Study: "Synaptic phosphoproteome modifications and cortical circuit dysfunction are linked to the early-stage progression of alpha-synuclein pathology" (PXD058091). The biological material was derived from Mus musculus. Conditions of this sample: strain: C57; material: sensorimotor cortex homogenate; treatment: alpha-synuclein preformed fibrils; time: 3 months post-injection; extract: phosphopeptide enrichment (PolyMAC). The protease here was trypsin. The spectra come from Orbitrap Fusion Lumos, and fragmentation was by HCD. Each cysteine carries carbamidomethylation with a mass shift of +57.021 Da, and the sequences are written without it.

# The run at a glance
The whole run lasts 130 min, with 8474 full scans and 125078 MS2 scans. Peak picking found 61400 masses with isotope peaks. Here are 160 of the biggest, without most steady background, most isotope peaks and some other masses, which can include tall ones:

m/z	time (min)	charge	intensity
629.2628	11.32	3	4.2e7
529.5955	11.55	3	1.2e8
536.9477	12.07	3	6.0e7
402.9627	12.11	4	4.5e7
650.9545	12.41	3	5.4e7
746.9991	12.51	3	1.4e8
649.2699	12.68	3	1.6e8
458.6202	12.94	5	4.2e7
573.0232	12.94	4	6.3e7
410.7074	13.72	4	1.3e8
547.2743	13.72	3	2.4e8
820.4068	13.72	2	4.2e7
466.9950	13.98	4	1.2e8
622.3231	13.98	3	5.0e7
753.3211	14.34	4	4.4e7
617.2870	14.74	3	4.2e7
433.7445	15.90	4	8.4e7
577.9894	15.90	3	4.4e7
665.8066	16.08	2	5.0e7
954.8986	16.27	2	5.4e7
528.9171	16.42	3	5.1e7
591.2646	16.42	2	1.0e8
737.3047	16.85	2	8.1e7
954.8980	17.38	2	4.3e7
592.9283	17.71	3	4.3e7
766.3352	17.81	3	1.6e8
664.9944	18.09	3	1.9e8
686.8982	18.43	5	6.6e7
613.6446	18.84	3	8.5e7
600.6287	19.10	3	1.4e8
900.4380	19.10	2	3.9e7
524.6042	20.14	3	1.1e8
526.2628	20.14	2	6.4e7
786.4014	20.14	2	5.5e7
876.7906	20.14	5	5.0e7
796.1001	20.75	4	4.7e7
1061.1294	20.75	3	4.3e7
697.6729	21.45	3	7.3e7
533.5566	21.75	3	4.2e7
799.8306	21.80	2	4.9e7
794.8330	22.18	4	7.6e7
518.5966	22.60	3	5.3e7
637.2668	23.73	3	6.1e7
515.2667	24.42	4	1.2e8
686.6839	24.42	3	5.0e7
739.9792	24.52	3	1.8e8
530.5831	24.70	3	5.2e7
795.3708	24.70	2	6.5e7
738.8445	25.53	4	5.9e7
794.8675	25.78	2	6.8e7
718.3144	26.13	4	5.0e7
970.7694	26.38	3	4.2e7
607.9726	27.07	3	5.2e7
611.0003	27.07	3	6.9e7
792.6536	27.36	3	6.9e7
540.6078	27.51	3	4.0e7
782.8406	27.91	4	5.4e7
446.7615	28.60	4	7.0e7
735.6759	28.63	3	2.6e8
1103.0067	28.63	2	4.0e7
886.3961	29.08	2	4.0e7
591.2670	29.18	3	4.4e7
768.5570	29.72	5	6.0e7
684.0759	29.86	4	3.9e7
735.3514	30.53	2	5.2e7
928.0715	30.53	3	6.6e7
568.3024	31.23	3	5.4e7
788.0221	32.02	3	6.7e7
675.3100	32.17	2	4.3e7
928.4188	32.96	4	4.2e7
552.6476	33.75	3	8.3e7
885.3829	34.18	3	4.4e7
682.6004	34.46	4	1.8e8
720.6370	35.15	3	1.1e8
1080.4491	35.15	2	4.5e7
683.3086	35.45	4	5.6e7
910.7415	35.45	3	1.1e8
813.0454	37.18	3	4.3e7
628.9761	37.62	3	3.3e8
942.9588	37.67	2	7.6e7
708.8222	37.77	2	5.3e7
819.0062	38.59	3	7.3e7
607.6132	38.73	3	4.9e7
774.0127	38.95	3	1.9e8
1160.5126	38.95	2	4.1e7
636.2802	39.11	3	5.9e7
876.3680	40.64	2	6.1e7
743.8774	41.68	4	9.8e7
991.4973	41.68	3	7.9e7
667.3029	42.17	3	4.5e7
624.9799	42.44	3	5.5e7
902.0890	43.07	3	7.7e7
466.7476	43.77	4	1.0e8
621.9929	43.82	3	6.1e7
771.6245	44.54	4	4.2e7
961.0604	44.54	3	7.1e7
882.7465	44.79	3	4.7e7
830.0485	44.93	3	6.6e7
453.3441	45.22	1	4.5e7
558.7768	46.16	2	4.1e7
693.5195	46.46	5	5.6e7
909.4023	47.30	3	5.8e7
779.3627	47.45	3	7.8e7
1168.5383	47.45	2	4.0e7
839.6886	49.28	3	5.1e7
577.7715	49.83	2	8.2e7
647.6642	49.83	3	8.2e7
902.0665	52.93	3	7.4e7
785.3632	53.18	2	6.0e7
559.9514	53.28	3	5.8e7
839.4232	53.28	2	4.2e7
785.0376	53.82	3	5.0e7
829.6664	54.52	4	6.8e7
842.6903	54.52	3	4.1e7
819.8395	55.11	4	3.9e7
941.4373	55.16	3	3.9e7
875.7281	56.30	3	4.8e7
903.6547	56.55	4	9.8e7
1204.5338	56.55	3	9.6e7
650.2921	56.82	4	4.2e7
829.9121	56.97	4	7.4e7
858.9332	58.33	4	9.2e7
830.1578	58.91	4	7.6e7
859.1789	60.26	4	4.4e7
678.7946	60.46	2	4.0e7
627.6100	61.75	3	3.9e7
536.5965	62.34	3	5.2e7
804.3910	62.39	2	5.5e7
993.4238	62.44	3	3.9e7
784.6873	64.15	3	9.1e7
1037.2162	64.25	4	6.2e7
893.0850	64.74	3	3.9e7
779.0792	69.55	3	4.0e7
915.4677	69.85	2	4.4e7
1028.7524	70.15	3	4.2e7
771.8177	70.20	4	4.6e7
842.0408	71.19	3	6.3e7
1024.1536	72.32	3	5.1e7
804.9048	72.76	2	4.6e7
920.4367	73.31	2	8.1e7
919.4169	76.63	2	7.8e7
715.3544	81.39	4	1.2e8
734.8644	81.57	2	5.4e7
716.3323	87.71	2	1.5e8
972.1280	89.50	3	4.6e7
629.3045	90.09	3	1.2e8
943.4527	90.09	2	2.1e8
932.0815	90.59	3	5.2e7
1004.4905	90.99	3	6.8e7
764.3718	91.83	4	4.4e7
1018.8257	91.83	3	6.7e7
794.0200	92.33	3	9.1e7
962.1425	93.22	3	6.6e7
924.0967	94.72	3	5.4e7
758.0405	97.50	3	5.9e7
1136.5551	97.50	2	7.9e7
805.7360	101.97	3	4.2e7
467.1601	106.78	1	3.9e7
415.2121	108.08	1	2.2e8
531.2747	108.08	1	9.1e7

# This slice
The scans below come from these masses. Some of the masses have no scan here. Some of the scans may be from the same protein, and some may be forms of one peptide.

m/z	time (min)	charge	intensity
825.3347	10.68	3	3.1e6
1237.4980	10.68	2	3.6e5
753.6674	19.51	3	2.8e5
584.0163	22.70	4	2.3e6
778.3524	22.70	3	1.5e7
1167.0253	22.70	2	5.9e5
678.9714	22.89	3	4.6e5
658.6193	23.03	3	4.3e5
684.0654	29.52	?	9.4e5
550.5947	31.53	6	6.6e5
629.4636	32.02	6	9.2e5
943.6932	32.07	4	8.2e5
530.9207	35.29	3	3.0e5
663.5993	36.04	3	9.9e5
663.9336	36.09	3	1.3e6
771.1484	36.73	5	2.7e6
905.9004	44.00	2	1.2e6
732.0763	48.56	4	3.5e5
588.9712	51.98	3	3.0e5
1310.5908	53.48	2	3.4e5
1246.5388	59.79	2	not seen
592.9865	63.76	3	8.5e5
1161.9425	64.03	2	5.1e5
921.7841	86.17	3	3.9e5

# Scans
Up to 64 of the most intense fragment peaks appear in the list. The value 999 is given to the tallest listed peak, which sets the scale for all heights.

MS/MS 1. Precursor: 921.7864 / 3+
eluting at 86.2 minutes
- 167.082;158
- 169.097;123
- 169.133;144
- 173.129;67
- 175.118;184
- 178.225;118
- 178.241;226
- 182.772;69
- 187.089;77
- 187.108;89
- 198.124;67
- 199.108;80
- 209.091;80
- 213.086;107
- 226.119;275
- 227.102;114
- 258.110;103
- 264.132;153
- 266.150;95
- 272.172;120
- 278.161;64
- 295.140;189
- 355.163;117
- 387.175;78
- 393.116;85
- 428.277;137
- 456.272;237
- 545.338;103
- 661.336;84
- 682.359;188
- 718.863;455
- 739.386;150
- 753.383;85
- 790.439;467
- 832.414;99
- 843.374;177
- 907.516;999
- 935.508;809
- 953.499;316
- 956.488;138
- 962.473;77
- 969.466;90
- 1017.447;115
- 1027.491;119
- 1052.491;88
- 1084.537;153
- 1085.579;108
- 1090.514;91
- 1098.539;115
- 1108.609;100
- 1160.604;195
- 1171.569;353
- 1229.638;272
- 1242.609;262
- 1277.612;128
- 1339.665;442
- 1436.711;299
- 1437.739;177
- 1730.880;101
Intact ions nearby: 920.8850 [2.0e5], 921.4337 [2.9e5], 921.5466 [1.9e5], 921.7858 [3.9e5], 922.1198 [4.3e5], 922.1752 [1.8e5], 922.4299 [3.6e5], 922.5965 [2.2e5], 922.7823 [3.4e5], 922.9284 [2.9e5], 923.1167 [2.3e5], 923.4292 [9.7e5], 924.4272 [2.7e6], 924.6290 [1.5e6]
Labelled peaks:
169.097: internal PA
175.118: y1
198.124: internal PQ-CO
199.108: internal PE-CO
209.091: internal PE-H2O
226.119: internal PQ
227.102: internal PE
266.150: internal PPA
393.116: internal PQS(ph)
428.277: a3
456.272: b3
545.338: y5
661.336: y13-H2O^2+
682.359: b5
718.863: y14^2+
739.386: b6
753.383: y15-H3PO4^2+
790.439: y8
907.516: a8
935.508: b8
953.499: y9
1084.537: y10
1160.604: b10
1171.569: y11
1229.638: b11-H3PO4
1242.609: y12
1339.665: y13
1436.711: y14
Putative peptide: RWLPEGPVPQS(ph)PPASMYGSTGSLIR
Assignment confidence: high
Protein: PH and SEC7 domain-containing protein 1 (Psd, Q5DTT2)

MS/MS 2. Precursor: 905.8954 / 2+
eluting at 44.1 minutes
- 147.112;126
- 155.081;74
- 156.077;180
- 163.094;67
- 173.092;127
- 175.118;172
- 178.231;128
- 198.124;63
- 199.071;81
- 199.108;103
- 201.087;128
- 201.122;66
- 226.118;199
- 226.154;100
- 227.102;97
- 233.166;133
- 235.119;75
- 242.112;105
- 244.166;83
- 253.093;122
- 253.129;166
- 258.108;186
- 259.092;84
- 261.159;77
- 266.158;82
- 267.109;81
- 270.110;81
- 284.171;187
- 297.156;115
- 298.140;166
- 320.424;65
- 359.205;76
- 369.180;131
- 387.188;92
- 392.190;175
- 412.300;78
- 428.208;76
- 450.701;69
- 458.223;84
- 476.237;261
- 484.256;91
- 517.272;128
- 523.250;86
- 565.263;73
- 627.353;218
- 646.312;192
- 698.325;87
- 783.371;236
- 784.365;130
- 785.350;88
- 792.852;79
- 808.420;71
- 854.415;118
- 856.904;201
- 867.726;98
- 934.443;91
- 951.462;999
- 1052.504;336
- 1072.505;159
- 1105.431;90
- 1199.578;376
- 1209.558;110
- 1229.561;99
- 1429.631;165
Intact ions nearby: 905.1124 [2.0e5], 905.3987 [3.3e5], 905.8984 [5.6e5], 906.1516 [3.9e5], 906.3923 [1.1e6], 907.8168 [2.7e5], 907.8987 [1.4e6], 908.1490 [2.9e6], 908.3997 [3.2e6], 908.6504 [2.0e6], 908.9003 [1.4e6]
Labelled peaks:
147.112: y1
233.166: a2
261.159: b2
284.171: y2
450.701: b8^2+
484.256: y4
698.325: b6
783.371: y14-H3PO4^2+
785.350: b7
856.904: p-H3PO4^2+
1072.505: y10-H3PO4
1209.558: y11-H3PO4
1229.561: b11-H3PO4
1429.631: b13-H3PO4
Putative peptide: FLQDHGSDS(ph)FLAEHK
Assignment confidence: medium
Runners-up: FLQDHGS(ph)DSFLAEHK [very low]
The peaks do not settle the modification site.
Protein: Peptidyl-prolyl cis-trans isomerase FKBP3 (Fkbp3, Q62446)

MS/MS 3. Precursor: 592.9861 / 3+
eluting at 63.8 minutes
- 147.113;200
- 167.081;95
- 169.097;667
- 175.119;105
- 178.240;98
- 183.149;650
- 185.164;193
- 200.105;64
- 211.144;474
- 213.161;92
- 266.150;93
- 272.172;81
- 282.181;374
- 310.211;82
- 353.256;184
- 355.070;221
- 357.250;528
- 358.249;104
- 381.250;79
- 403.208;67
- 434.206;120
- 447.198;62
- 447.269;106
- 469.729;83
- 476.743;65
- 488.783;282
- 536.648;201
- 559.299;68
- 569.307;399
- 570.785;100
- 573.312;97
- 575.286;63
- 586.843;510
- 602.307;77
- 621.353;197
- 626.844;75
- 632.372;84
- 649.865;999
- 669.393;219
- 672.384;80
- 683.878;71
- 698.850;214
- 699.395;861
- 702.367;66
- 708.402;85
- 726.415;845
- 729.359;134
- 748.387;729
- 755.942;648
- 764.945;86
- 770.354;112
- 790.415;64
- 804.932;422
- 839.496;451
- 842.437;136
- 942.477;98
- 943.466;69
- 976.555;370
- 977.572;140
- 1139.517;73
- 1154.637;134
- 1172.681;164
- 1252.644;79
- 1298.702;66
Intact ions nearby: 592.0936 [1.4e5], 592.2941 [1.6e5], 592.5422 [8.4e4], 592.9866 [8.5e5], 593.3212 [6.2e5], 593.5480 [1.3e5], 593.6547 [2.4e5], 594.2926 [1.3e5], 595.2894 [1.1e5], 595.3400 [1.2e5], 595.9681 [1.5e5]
Labelled peaks:
147.113: y1
169.097: b2
183.149: internal PL-CO
185.164: internal LV-CO
211.144: internal PL
213.161: internal LV
282.181: b3
310.211: internal PLV
353.256: a4
357.250: y3
381.250: b4
447.269: internal PVHL
469.729: b9^2+
488.783: y9^2+
569.307: y16^3+
586.843: y11^2+
621.353: y12-H3PO4^2+
649.865: y13-H3PO4^2+
669.393: y6
698.850: y13^2+
699.395: y14-H3PO4^2+
708.402: y7-H2O
726.415: y7
748.387: y14^2+
755.942: y15-H3PO4^2+
804.932: y15^2+
839.496: y8
976.555: y9
1172.681: y11
Putative peptide: APLVGS(ph)PVHLGPSQPLK
Assignment confidence: high
Protein: Nestin (Nes, Q6P5H2)

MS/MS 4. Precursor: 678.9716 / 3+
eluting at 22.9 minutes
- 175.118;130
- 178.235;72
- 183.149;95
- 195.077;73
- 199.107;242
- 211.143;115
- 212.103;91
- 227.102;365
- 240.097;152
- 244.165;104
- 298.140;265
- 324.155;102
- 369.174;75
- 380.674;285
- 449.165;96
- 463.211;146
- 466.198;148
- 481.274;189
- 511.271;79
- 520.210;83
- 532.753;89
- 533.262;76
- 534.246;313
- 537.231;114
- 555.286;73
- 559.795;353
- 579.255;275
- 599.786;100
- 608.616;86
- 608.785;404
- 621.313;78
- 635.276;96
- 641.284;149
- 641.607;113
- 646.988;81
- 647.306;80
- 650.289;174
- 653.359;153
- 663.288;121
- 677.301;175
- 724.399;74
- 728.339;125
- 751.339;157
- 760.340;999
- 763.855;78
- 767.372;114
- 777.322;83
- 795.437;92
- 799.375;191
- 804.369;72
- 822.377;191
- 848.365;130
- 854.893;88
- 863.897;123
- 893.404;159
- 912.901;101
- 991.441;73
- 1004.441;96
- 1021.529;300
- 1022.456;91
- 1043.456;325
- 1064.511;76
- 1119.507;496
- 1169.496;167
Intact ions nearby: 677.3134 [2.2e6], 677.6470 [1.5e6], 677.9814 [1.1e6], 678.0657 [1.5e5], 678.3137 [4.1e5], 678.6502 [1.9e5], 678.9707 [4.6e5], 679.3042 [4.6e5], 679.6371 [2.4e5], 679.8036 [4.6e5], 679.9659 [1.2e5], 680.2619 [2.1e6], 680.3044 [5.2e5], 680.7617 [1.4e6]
Labelled peaks:
175.118: y1
183.149: a2
211.143: b2
298.140: internal PEA
369.174: internal PEAA
380.674: y7^2+
463.211: y4
534.246: y5
663.288: y6
728.339: y15-H3PO4^2+
751.339: b15^2+
760.340: y7
763.855: y16-H3PO4^2+
777.322: y15^2+
799.375: y17-H3PO4^2+
848.365: y17^2+
863.897: y18-H3PO4^2+
1043.456: y10
1169.496: y12-H3PO4
Putative peptide: LPEAATGKGS(ph)PGEPEAGACR
Assignment confidence: fairly high
Protein: E3 ubiquitin-protein ligase MARCHF11 (Marchf11, Q8CBH7)

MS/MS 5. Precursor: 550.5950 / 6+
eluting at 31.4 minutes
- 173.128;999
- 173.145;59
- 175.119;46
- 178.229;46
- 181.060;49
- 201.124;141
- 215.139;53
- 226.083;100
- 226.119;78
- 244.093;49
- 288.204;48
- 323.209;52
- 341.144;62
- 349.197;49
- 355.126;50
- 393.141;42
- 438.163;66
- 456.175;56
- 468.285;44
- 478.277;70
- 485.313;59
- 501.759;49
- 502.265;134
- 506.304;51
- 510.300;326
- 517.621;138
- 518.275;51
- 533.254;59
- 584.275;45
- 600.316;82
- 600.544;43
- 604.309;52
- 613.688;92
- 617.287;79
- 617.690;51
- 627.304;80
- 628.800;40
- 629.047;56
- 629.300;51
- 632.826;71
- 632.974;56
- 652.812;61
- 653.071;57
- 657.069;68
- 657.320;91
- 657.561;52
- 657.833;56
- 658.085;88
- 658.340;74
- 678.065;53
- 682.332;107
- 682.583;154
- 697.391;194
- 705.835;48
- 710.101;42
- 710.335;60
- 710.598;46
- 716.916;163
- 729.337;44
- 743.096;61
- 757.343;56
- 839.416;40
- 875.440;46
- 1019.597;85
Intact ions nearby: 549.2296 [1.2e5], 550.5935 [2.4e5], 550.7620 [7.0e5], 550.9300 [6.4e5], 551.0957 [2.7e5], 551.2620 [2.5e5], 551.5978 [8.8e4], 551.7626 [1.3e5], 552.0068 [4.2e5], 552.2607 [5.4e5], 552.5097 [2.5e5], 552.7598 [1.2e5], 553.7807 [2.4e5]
Labelled peaks:
173.128: a2
201.124: b2
215.139: internal TL
226.083: internal EN-H2O
226.119: internal QP
244.093: internal EN
323.209: internal KPP
341.144: internal PDQ
349.197: y6^2+
468.285: y4-NH3
478.277: y13^3+
485.313: y4
510.300: y9^2+
632.974: y16^3+
697.391: y6
716.916: y13^2+
757.343: y19^3+
1019.597: y9
Putative peptide: SLENETLNKEEDCHS(ph)PTSKPPKPDQPLK
Assignment confidence: low
Runners-up: SLENET(ph)LNKEEDCHSPTSKPPKPDQPLK [very low]
The peaks do not settle the modification site.
Protein: Eukaryotic translation initiation factor 4B (Eif4b, Q8BGD9)

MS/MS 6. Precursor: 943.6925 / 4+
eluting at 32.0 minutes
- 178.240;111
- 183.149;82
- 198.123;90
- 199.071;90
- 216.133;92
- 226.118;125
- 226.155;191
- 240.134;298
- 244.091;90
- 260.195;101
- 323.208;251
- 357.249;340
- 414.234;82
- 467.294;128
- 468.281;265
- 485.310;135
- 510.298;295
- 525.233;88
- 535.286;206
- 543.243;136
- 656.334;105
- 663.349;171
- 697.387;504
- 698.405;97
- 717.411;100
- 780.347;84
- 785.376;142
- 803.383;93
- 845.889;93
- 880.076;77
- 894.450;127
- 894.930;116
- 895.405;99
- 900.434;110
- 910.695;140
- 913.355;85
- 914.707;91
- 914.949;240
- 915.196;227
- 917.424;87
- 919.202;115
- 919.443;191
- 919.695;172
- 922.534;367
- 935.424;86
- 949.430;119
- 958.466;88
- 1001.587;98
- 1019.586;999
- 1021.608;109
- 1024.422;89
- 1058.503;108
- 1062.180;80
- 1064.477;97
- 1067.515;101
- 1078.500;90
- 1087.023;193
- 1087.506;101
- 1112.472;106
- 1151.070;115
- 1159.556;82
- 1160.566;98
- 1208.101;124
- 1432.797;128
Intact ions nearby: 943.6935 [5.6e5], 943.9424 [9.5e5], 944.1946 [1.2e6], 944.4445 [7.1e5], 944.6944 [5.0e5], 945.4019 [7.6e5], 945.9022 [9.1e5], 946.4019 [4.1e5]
Labelled peaks:
198.123: internal QP-CO
199.071: b2-H2O
216.133: internal KS
226.118: internal QP
226.155: internal KP
244.091: internal EN
260.195: y2
323.208: internal KPP
357.249: y3
414.234: internal PTSK
467.294: y4-H2O
468.281: y4-NH3
485.310: y4
510.298: y9^2+
535.286: internal PPKPD
543.243: b5-H2O
656.334: b6-H2O
663.349: internal PPKPDQ
697.387: y6
785.376: b7-H2O
803.383: b7
917.424: b8
919.202: p-H3PO4^4+
922.534: y8
1001.587: y9-H2O
1019.586: y9
1432.797: y13
Putative peptide: ESEKSLENETLNKEEDCHS(ph)PTSKPPKPDQPLK
Assignment confidence: low
Runners-up: ESEKSLENET(ph)LNKEEDCHSPTSKPPKPDQPLK [very low]
The peaks do not settle the modification site.
Protein: Eukaryotic translation initiation factor 4B (Eif4b, Q8BGD9)

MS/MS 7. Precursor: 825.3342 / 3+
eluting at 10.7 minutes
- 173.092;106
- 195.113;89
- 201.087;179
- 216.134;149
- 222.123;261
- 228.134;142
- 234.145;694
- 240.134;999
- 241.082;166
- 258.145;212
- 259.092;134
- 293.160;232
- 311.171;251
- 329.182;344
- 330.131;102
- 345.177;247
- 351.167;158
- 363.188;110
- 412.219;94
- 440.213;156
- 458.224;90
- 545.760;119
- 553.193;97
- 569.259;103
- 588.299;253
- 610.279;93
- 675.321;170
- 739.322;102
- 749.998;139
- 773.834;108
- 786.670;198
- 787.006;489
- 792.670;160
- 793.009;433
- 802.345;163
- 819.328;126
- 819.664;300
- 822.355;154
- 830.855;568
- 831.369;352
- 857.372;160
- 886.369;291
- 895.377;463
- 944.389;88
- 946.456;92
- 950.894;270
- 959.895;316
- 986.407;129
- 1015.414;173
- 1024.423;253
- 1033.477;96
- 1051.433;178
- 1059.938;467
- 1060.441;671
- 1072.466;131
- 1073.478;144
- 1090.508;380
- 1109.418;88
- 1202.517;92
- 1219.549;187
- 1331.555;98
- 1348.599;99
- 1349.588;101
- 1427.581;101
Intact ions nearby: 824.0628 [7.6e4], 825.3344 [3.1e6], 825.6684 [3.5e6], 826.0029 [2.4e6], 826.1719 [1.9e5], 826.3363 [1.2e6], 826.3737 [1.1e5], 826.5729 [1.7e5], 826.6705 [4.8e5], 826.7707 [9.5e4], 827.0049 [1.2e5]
Labelled peaks:
173.092: y3-H2O^2+
201.087: internal AE
216.134: y2-H2O
234.145: y2
240.134: b2-H2O
241.082: internal EE-H2O
258.145: b2
259.092: internal EE
311.171: b3-H2O
329.182: b3
330.131: internal AEE
345.177: y3-H2O
363.188: y3
440.213: b4-H2O
458.224: b4
545.760: y10^2+
569.259: b5-H2O
588.299: y5
610.279: y11^2+
675.321: y6
739.322: y13^2+
773.834: y14-H3PO4^2+
792.670: p-H3PO4^3+
793.009: p-H3PO4^3+ 13C
802.345: y15-H3PO4^2+
819.328: p-H2O^3+
819.664: p-NH3^3+
830.855: y16-H3PO4^2+
895.377: y17-H3PO4^2+
946.456: y8
959.895: y18-H3PO4^2+
1024.423: y19-H3PO4^2+
1033.477: y9
1059.938: y20-H3PO4^2+
1060.441: y20-H3PO4^2+ 13C
1073.478: y10-NH3
1090.508: y10
1202.517: y11-NH3
1219.549: y11
1331.555: y12-NH3
1348.599: y12
Putative peptide: EKAEEEGGS(ph)EEEGSDRSPQESK
Assignment confidence: high
Protein: Neurofilament medium polypeptide (Nefm, P08553)

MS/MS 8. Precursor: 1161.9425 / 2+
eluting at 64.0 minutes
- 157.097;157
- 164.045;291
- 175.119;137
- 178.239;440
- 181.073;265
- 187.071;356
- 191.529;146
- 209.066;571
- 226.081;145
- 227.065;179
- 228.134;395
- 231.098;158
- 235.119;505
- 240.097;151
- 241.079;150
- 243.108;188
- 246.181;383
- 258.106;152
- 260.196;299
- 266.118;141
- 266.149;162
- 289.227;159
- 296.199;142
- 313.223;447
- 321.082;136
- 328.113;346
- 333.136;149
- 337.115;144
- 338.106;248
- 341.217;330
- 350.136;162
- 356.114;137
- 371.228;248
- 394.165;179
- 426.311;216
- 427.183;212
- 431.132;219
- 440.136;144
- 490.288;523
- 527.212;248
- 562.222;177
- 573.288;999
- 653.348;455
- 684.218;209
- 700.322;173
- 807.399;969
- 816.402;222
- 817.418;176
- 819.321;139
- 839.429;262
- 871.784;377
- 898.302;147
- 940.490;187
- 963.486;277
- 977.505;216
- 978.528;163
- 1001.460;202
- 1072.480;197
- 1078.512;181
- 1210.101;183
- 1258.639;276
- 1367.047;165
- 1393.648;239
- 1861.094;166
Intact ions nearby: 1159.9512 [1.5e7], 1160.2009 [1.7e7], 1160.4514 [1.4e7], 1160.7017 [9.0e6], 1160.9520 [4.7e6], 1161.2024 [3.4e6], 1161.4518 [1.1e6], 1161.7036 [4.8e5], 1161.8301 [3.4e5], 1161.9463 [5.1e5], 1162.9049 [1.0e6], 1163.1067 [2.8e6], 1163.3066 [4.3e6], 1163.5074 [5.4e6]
Labelled peaks:
157.097: b2
260.196: y2
371.228: y3-H2O
490.288: y4
653.348: y5
816.402: y6
963.486: y7
1078.512: y8
Putative peptide: VGESDCS(ph)DGEEDFYYTEIK
Assignment confidence: medium
Runners-up: VGES(ph)DCSDGEEDFYYTEIK [very low]
The peaks do not settle the modification site.
Protein: Zinc finger protein 704 (Znf704, Q9ERQ3)

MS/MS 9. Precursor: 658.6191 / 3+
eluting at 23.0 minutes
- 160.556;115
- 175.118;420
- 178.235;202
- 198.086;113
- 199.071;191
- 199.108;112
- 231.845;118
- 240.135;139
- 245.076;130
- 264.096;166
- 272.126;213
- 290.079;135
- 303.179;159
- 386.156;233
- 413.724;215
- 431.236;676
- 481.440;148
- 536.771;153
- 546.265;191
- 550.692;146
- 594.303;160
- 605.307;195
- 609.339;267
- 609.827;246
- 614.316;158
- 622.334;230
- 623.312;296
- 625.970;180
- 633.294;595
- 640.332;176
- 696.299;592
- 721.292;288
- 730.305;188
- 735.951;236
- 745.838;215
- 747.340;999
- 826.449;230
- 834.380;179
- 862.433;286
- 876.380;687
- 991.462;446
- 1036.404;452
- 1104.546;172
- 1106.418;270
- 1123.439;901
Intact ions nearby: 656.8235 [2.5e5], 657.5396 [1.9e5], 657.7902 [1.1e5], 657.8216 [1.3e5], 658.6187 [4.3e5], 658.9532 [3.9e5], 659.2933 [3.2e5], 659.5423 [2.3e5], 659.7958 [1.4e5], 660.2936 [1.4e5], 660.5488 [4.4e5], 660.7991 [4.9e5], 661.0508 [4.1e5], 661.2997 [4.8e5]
Labelled peaks:
175.118: y1
198.086: b2-H2O
199.071: b2-NH3
290.079: internal CE
303.179: y3
431.236: y4
546.265: y5
625.970: p-H3PO4^3+
633.294: y6
640.332: b6-H3PO4
721.292: b6-NH3
730.305: y7-NH3
747.340: y7
834.380: b7-NH3
876.380: y8
1036.404: y9
1106.418: y10-NH3
1123.439: y10
Putative peptide: QSS(ph)KNLLSCENSDQGAR
Assignment confidence: medium
Runners-up: QS(ph)SKNLLSCENSDQGAR [very low]
The peaks do not settle the modification site.
Protein: Glutamate decarboxylase 1 (Gad1, P48318)

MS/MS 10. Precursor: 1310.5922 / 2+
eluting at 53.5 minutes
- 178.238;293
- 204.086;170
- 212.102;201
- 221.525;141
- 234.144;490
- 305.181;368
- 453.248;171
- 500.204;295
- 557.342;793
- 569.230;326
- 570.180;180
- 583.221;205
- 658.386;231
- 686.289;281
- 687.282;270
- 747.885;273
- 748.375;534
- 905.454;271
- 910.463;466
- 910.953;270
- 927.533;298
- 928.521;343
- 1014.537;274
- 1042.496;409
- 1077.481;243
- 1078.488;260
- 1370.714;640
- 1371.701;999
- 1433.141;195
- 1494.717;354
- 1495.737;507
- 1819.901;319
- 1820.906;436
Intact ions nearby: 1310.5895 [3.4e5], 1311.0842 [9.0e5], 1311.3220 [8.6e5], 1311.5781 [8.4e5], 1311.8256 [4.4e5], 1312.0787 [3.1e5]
Labelled peaks:
557.342: y5
570.180: b5
658.386: y6
927.533: y9
1370.714: y13
Putative peptide: S(ph)SSLDMTPYSTPQMSPATTPANKK
Assignment confidence: low
Runners-up: SS(ph)SLDMTPYSTPQMSPATTPANKK [very low]; SSS(ph)LDMTPYSTPQMSPATTPANKK [very low]
The peaks do not settle the modification site.
Protein: GTPase-activating protein and VPS9 domain-containing protein 1 (Gapvd1, Q6PAR5), if the peptide is right

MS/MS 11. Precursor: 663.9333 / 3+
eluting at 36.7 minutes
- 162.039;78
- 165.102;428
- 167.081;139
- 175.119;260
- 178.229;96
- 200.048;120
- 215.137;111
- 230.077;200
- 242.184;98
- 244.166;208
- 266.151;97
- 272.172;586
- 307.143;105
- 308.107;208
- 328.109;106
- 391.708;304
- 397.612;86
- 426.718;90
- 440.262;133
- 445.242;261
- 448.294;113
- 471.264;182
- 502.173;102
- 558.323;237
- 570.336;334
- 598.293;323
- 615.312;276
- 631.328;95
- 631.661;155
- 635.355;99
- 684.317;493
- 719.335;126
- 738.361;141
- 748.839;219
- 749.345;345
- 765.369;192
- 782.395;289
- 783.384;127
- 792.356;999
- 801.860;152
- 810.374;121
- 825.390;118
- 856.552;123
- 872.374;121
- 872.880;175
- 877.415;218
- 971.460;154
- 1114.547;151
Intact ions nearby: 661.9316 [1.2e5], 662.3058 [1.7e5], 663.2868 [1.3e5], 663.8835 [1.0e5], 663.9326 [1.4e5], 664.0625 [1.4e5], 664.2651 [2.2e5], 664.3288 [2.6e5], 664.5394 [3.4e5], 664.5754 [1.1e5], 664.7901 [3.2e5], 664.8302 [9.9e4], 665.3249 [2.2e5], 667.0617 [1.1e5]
Labelled peaks:
175.119: y1
272.172: y2
308.107: b2
391.708: y6^2+
598.293: y10-H3PO4^2+
684.317: y12-H3PO4^2+
748.839: y13-H3PO4^2+
749.345: y13-H3PO4^2+ 13C
792.356: y14-H3PO4^2+
872.374: y15-H3PO4^2+
872.880: y15-H3PO4^2+ 13C
Putative peptide: FCSEGDCAIS(ph)PPRCPR isolated at M+1
Assignment confidence: fairly high
Protein: PH and SEC7 domain-containing protein 1 (Psd, Q5DTT2)

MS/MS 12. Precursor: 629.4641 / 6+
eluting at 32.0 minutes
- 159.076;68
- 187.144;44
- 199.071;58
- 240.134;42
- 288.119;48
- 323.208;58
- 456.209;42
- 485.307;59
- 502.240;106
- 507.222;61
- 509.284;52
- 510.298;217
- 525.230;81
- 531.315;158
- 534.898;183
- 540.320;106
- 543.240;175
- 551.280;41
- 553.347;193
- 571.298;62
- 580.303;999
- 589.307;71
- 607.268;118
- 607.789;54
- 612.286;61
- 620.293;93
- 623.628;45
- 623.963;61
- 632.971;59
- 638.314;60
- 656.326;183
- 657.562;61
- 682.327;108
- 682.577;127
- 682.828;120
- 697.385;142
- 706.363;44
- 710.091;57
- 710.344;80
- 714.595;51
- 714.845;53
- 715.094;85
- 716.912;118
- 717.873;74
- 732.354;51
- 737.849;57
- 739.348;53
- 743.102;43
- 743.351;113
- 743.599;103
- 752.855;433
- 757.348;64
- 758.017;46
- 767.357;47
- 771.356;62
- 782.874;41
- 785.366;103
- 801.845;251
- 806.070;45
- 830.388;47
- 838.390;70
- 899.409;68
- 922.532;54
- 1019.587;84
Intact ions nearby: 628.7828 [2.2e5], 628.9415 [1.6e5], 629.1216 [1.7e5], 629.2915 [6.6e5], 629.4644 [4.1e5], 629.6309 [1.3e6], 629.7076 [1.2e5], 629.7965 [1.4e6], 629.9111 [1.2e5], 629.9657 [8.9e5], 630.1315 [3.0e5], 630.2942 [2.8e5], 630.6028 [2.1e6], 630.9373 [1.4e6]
Labelled peaks:
199.071: b2-H2O
323.208: internal KPP
456.209: b4-H2O
485.307: y4
510.298: y9^2+
543.240: b5-H2O
551.280: internal PDQPL
632.971: y16^3+
656.326: b6-H2O
697.385: y6
716.912: y13^2+
743.351: b13-NH3^2+
757.348: y19^3+
785.366: b7-H2O
899.409: b8-H2O
922.532: y8
1019.587: y9
Putative peptide: ESEKSLENETLNKEEDCHS(ph)PTSKPPKPDQPLK
Assignment confidence: very low
Runners-up: ES(ph)EKSLENETLNKEEDCHSPTSKPPKPDQPLK [very low]; ESEKS(ph)LENETLNKEEDCHSPTSKPPKPDQPLK [very low]; ESEKSLENET(ph)LNKEEDCHSPTSKPPKPDQPLK [very low]
The peaks do not settle the modification site.
Protein: Eukaryotic translation initiation factor 4B (Eif4b, Q8BGD9), if the peptide is right

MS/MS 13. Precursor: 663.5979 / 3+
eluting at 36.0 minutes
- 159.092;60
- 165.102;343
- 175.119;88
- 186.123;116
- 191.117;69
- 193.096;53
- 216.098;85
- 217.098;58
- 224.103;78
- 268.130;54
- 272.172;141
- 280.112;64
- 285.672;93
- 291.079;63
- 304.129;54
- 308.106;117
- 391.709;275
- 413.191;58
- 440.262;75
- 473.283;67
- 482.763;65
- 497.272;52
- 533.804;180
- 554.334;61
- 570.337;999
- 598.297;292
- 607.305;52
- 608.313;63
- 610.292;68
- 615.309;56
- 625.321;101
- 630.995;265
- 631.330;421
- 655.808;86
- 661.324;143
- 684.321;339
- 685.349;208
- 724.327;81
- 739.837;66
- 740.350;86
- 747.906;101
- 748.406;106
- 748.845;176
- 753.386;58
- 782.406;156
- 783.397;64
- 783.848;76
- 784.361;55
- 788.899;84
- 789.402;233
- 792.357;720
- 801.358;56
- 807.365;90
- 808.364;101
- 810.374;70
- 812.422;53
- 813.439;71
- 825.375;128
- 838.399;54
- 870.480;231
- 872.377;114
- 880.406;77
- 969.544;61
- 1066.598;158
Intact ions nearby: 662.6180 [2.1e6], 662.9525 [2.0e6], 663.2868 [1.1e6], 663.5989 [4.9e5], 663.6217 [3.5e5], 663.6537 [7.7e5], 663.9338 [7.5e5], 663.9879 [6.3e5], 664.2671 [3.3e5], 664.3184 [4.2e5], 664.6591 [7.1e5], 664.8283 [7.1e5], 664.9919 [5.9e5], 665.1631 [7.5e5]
Labelled peaks:
175.119: y1
272.172: y2
280.112: a2
308.106: b2
391.709: y6^2+
482.763: y8-H3PO4^2+
598.297: y10-H3PO4^2+
655.808: y11-H3PO4^2+
684.321: y12-H3PO4^2+
685.349: y5
748.845: y13-H3PO4^2+
782.406: y6
792.357: y14-H3PO4^2+
872.377: y15-H3PO4^2+
Putative peptide: FCSEGDCAIS(ph)PPRCPR
Assignment confidence: high
Protein: PH and SEC7 domain-containing protein 1 (Psd, Q5DTT2)

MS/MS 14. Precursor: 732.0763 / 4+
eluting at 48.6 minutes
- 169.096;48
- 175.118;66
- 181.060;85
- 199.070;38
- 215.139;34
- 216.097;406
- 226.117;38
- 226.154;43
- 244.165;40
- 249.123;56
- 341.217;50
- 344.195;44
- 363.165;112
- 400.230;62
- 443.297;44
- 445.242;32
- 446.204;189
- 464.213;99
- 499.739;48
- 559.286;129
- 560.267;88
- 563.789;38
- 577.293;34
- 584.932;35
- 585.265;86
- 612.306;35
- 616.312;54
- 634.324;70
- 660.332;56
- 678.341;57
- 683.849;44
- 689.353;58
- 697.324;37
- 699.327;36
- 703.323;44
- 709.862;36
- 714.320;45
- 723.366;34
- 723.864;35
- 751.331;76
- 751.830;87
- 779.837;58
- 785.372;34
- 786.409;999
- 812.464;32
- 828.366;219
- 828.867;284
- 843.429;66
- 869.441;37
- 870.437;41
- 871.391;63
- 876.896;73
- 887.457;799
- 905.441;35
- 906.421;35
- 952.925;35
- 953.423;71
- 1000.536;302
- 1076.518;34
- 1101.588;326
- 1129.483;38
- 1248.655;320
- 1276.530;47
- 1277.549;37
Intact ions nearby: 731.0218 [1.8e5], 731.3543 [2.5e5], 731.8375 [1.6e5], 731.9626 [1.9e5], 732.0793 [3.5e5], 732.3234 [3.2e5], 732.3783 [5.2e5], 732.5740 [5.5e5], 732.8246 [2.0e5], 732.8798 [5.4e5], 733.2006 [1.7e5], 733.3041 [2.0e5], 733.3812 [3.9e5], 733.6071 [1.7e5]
Labelled peaks:
175.118: y1
226.154: b2
400.230: y3
560.267: y4
584.932: y15^3+
697.324: y5
751.331: y12^2+
751.830: y12^2+ 13C
779.837: y13^2+
828.366: y14^2+
828.867: y14^2+ 13C
871.391: y7
876.896: y15^2+
887.457: b8-H2O
905.441: b8
1129.483: y9
1276.530: y10
Putative peptide: KPPAFYNSTS(ph)PPGPQFEESSHCPQR
Assignment confidence: medium
Runners-up: KPPAFY(ph)NSTSPPGPQFEESSHCPQR [very low]; KPPAFYNST(ph)SPPGPQFEESSHCPQR [very low]; KPPAFYNS(ph)TSPPGPQFEESSHCPQR [very low]
The peaks do not settle the modification site.
Protein: Zinc finger CCCH domain-containing protein 6 (Zc3h6, Q8BYK8)
Probable second peptide in the scan: SQFTITPGSEQIR (2+, m/z 732.38): b2 216.097, b3 363.165, b4 464.213, y7 786.409, y10 1101.588, y11 1248.655

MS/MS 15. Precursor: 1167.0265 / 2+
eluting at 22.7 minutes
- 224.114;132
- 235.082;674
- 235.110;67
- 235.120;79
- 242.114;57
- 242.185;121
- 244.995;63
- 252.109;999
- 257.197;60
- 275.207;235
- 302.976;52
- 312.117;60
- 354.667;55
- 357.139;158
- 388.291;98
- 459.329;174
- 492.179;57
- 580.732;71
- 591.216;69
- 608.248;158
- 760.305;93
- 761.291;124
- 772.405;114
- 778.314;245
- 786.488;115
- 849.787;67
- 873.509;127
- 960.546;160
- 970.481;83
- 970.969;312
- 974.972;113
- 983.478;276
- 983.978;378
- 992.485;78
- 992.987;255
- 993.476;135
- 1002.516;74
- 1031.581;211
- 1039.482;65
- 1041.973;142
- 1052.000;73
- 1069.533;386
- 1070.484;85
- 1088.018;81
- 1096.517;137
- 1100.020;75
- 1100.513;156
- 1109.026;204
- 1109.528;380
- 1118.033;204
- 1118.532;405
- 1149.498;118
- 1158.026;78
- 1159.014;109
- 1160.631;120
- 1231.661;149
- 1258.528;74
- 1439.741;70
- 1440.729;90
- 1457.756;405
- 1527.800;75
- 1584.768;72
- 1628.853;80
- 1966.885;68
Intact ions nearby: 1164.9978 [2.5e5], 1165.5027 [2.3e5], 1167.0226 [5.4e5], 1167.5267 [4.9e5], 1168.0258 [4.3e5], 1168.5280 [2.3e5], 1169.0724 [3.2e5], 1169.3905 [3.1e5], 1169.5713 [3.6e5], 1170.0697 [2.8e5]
Labelled peaks:
224.114: a2
235.082: b2-NH3
235.120: internal HP
242.114: internal PGS
242.185: internal LK
252.109: b2
257.197: y2-H2O
275.207: y2
357.139: internal PGSD
388.291: y3
459.329: y4
591.216: b6-NH3
608.248: b6
778.314: b8-H3PO4
786.488: y9
873.509: y10
960.546: y11
992.485: y22-H3PO4^2+
1031.581: y12
1118.033: p-H3PO4^2+
1118.532: p-H3PO4^2+ 13C
1158.026: p-H2O^2+
1160.631: y13
1231.661: y14
1439.741: y16-H2O
1440.729: y16-NH3
1457.756: y16
1966.885: y21-H2O
Putative peptide: NHPGSDTS(ph)PEAEASSGGGGVALKK
Assignment confidence: fairly high
Protein: Large neutral amino acids transporter small subunit 2 (Slc7a8, Q9QXW9)

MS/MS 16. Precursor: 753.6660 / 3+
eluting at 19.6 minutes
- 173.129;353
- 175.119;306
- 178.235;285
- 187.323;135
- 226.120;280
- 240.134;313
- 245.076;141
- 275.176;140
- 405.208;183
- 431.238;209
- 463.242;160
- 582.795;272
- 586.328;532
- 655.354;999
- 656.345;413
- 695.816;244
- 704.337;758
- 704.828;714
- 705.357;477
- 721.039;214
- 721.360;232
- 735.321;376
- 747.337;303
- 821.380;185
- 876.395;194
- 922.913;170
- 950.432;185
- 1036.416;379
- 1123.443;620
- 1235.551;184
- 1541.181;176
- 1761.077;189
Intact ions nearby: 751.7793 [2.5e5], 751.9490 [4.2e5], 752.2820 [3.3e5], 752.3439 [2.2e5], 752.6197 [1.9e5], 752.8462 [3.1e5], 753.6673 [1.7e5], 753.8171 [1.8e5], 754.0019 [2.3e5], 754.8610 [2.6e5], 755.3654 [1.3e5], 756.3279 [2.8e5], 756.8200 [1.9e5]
Labelled peaks:
175.119: y1
431.238: y4
463.242: b8-H3PO4^2+
747.337: y7
876.395: y8
1036.416: y9
1123.443: y10
Putative peptide: ERQSS(ph)KNLLSCENSDQGAR
Assignment confidence: low
Runners-up: ERQS(ph)SKNLLSCENSDQGAR [low]
The peaks do not settle the modification site.
Protein: Glutamate decarboxylase 1 (Gad1, P48318)

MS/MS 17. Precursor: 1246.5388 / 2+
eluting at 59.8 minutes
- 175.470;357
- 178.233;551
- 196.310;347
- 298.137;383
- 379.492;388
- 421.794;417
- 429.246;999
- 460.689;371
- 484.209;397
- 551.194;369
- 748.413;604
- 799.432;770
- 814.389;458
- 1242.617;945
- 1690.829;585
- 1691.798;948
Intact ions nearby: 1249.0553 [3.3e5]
Labelled peaks:
429.246: y4
799.432: y8
1242.617: y12
1690.829: y16
Putative peptide: S(ph)SSLDMTPYSTPQMSPATTPANK
Assignment confidence: very low
Runners-up: SSSLDMT(ph)PYSTPQMSPATTPANK [very low]; SSS(ph)LDMTPYSTPQMSPATTPANK [very low]; SS(ph)SLDMTPYSTPQMSPATTPANK [very low]
The peaks do not settle the modification site.
Protein: GTPase-activating protein and VPS9 domain-containing protein 1 (Gapvd1, Q6PAR5), if the peptide is right

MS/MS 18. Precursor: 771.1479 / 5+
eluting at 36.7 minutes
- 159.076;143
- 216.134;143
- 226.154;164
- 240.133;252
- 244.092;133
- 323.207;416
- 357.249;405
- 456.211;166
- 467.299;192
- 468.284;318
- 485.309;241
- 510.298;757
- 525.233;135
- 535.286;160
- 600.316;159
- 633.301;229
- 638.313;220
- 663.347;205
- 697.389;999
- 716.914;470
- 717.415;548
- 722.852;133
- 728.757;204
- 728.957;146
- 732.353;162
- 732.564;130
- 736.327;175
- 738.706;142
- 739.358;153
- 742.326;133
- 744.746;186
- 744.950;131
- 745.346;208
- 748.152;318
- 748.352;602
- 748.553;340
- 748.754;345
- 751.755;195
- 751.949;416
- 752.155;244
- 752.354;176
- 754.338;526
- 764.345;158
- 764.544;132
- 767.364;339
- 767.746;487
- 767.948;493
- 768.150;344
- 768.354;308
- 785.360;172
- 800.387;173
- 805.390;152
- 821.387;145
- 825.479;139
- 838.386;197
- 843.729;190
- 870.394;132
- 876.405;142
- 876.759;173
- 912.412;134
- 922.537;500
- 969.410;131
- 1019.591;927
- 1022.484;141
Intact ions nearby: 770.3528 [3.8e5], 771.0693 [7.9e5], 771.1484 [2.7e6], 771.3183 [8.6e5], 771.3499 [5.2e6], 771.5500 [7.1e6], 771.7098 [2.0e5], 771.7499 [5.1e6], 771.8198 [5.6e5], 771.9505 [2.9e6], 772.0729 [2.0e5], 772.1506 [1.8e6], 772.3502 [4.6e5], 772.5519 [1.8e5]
Labelled peaks:
323.207: internal KPP
357.249: y3
456.211: b4-H2O
467.299: y4-H2O
468.284: y4-NH3
485.309: y4
510.298: y9^2+
535.286: internal PPKPD
663.347: internal PPKPDQ
697.389: y6
716.914: y13^2+
717.415: y13^2+ 13C
767.746: p-NH3^5+
767.948: p-NH3^5+ 13C
768.150: p-NH3^5+ 13C2
768.354: p-NH3^5+ 13C3
825.479: y7
922.537: y8
969.410: b16-H2O^2+
1019.591: y9
Putative peptide: ESEKS(ph)LENETLNKEEDCHS(ph)PTSKPPKPDQPLK
Assignment confidence: very low
Runners-up: ES(ph)EKSLENETLNKEEDCHS(ph)PTSKPPKPDQPLK [very low]; ESEKS(ph)LENET(ph)LNKEEDCHSPTSKPPKPDQPLK [very low]; ES(ph)EKSLENET(ph)LNKEEDCHSPTSKPPKPDQPLK [very low]
The peaks do not settle the modification site.
Protein: Eukaryotic translation initiation factor 4B (Eif4b, Q8BGD9), if the peptide is right

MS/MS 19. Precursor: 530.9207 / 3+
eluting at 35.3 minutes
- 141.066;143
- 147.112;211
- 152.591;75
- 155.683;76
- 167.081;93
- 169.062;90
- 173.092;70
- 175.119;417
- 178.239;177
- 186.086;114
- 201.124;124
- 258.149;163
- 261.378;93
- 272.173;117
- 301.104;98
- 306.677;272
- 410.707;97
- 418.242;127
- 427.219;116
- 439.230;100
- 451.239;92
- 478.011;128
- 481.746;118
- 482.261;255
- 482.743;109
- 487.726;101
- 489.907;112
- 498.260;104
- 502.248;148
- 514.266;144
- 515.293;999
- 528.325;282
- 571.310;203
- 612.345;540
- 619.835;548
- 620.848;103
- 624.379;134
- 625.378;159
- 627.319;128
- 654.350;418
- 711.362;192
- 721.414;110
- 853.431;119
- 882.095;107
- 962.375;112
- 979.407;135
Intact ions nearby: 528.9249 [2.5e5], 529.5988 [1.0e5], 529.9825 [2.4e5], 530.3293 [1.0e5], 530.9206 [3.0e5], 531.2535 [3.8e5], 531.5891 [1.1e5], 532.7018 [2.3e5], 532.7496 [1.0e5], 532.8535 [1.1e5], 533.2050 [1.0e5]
Labelled peaks:
169.062: b2-NH3
173.092: internal AT
175.119: y1
186.086: b2
258.149: y5^2+
306.677: y6^2+
418.242: y4
498.260: p-H3PO4^3+
514.266: y9-NH3^2+
515.293: y5
571.310: y10^2+
612.345: y6
619.835: y11^2+
654.350: y12-H3PO4^2+
711.362: y13-H3PO4^2+
962.375: b8-NH3
979.407: b8
Putative peptide: ANS(ph)PPREFPPATAR
Assignment confidence: high
Protein: Proteasome inhibitor PI31 subunit (Psmf1, Q8BHL8)

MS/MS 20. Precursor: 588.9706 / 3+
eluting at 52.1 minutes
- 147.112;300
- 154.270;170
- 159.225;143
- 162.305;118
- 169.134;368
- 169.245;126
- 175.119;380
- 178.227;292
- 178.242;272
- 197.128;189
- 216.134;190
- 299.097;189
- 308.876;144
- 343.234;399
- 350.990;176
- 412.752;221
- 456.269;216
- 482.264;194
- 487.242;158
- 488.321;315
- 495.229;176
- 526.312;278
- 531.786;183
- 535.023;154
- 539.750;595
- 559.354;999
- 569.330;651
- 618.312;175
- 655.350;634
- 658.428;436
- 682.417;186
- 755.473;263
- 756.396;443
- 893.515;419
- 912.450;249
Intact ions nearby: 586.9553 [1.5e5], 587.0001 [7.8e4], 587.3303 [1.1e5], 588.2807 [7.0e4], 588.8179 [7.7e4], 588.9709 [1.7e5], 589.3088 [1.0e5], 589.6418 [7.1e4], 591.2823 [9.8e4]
Labelled peaks:
169.134: internal PV-CO
175.119: y1
197.128: internal PV
412.752: y8-H3PO4^2+
456.269: y9-H3PO4^2+
488.321: y4
526.312: b5
559.354: y5
655.350: b6
658.428: y6
755.473: y7
756.396: b7
912.450: b9-H3PO4
Putative peptide: RQGLAETSS(ph)PVAISLR
Assignment confidence: fairly high
Protein: Pericentriolar material 1 protein (Pcm1, Q9R0L6)

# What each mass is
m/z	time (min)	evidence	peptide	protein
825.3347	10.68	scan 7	EKAEEEGGS(ph)EEEGSDRSPQESK	Nefm
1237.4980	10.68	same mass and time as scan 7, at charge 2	EKAEEEGGS(ph)EEEGSDRSPQESK	Nefm
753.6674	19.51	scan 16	ERQSS(ph)KNLLSCENSDQGAR (site uncertain)	Gad1
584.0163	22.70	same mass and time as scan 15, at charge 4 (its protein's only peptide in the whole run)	NHPGSDTS(ph)PEAEASSGGGGVALKK	Slc7a8 (rests on one peptide)
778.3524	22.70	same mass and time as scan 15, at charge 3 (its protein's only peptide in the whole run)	NHPGSDTS(ph)PEAEASSGGGGVALKK	Slc7a8 (rests on one peptide)
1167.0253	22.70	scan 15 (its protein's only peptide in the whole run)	NHPGSDTS(ph)PEAEASSGGGGVALKK	Slc7a8 (rests on one peptide)
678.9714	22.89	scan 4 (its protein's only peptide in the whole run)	LPEAATGKGS(ph)PGEPEAGACR	Marchf11 (rests on one peptide)
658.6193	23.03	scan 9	QSS(ph)KNLLSCENSDQGAR (site uncertain)	Gad1
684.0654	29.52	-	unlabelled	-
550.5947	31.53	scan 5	SLENETLNKEEDCHS(ph)PTSKPPKPDQPLK (site uncertain)	Eif4b
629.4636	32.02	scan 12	ESEKSLENETLNKEEDCHS(ph)PTSKPPKPDQPLK (only a guess)	Eif4b, if the peptide is right
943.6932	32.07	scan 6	ESEKSLENETLNKEEDCHS(ph)PTSKPPKPDQPLK (site uncertain)	Eif4b
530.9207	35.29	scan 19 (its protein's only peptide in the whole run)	ANS(ph)PPREFPPATAR	Psmf1 (rests on one peptide)
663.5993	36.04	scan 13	FCSEGDCAIS(ph)PPRCPR	Psd
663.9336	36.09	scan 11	FCSEGDCAIS(ph)PPRCPR isolated at M+1	Psd
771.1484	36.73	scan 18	ESEKS(ph)LENETLNKEEDCHS(ph)PTSKPPKPDQPLK (only a guess)	Eif4b, if the peptide is right
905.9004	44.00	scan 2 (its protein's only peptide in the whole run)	FLQDHGSDS(ph)FLAEHK (site uncertain)	Fkbp3 (rests on one peptide)
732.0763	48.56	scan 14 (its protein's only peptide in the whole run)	KPPAFYNSTS(ph)PPGPQFEESSHCPQR (site uncertain)	Zc3h6 (rests on one peptide)
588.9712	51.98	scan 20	RQGLAETSS(ph)PVAISLR	Pcm1
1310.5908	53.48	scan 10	S(ph)SSLDMTPYSTPQMSPATTPANKK (only a guess)	Gapvd1, if the peptide is right
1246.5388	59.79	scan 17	S(ph)SSLDMTPYSTPQMSPATTPANK (only a guess)	Gapvd1, if the peptide is right
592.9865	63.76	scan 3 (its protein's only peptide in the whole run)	APLVGS(ph)PVHLGPSQPLK	Nes (rests on one peptide)
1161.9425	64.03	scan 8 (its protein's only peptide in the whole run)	VGESDCS(ph)DGEEDFYYTEIK (site uncertain)	Znf704 (rests on one peptide)
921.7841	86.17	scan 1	RWLPEGPVPQS(ph)PPASMYGSTGSLIR	Psd

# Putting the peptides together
- Scans 1, 11 and 13: 2 peptides of PH and SEC7 domain-containing protein 1 (Psd, Q5DTT2). These scans cover residues 8-48 of its 1024 residues.
- Scans 5 and 6: 2 peptides of Eukaryotic translation initiation factor 4B (Eif4b, Q8BGD9). These scans cover residues 441-472 of its 611 residues. Scans 12 and 18 may belong here too.
- Scans 9 and 16: 2 peptides of Glutamate decarboxylase 1 (Gad1, P48318). These scans cover residues 68-86 of its 593 residues.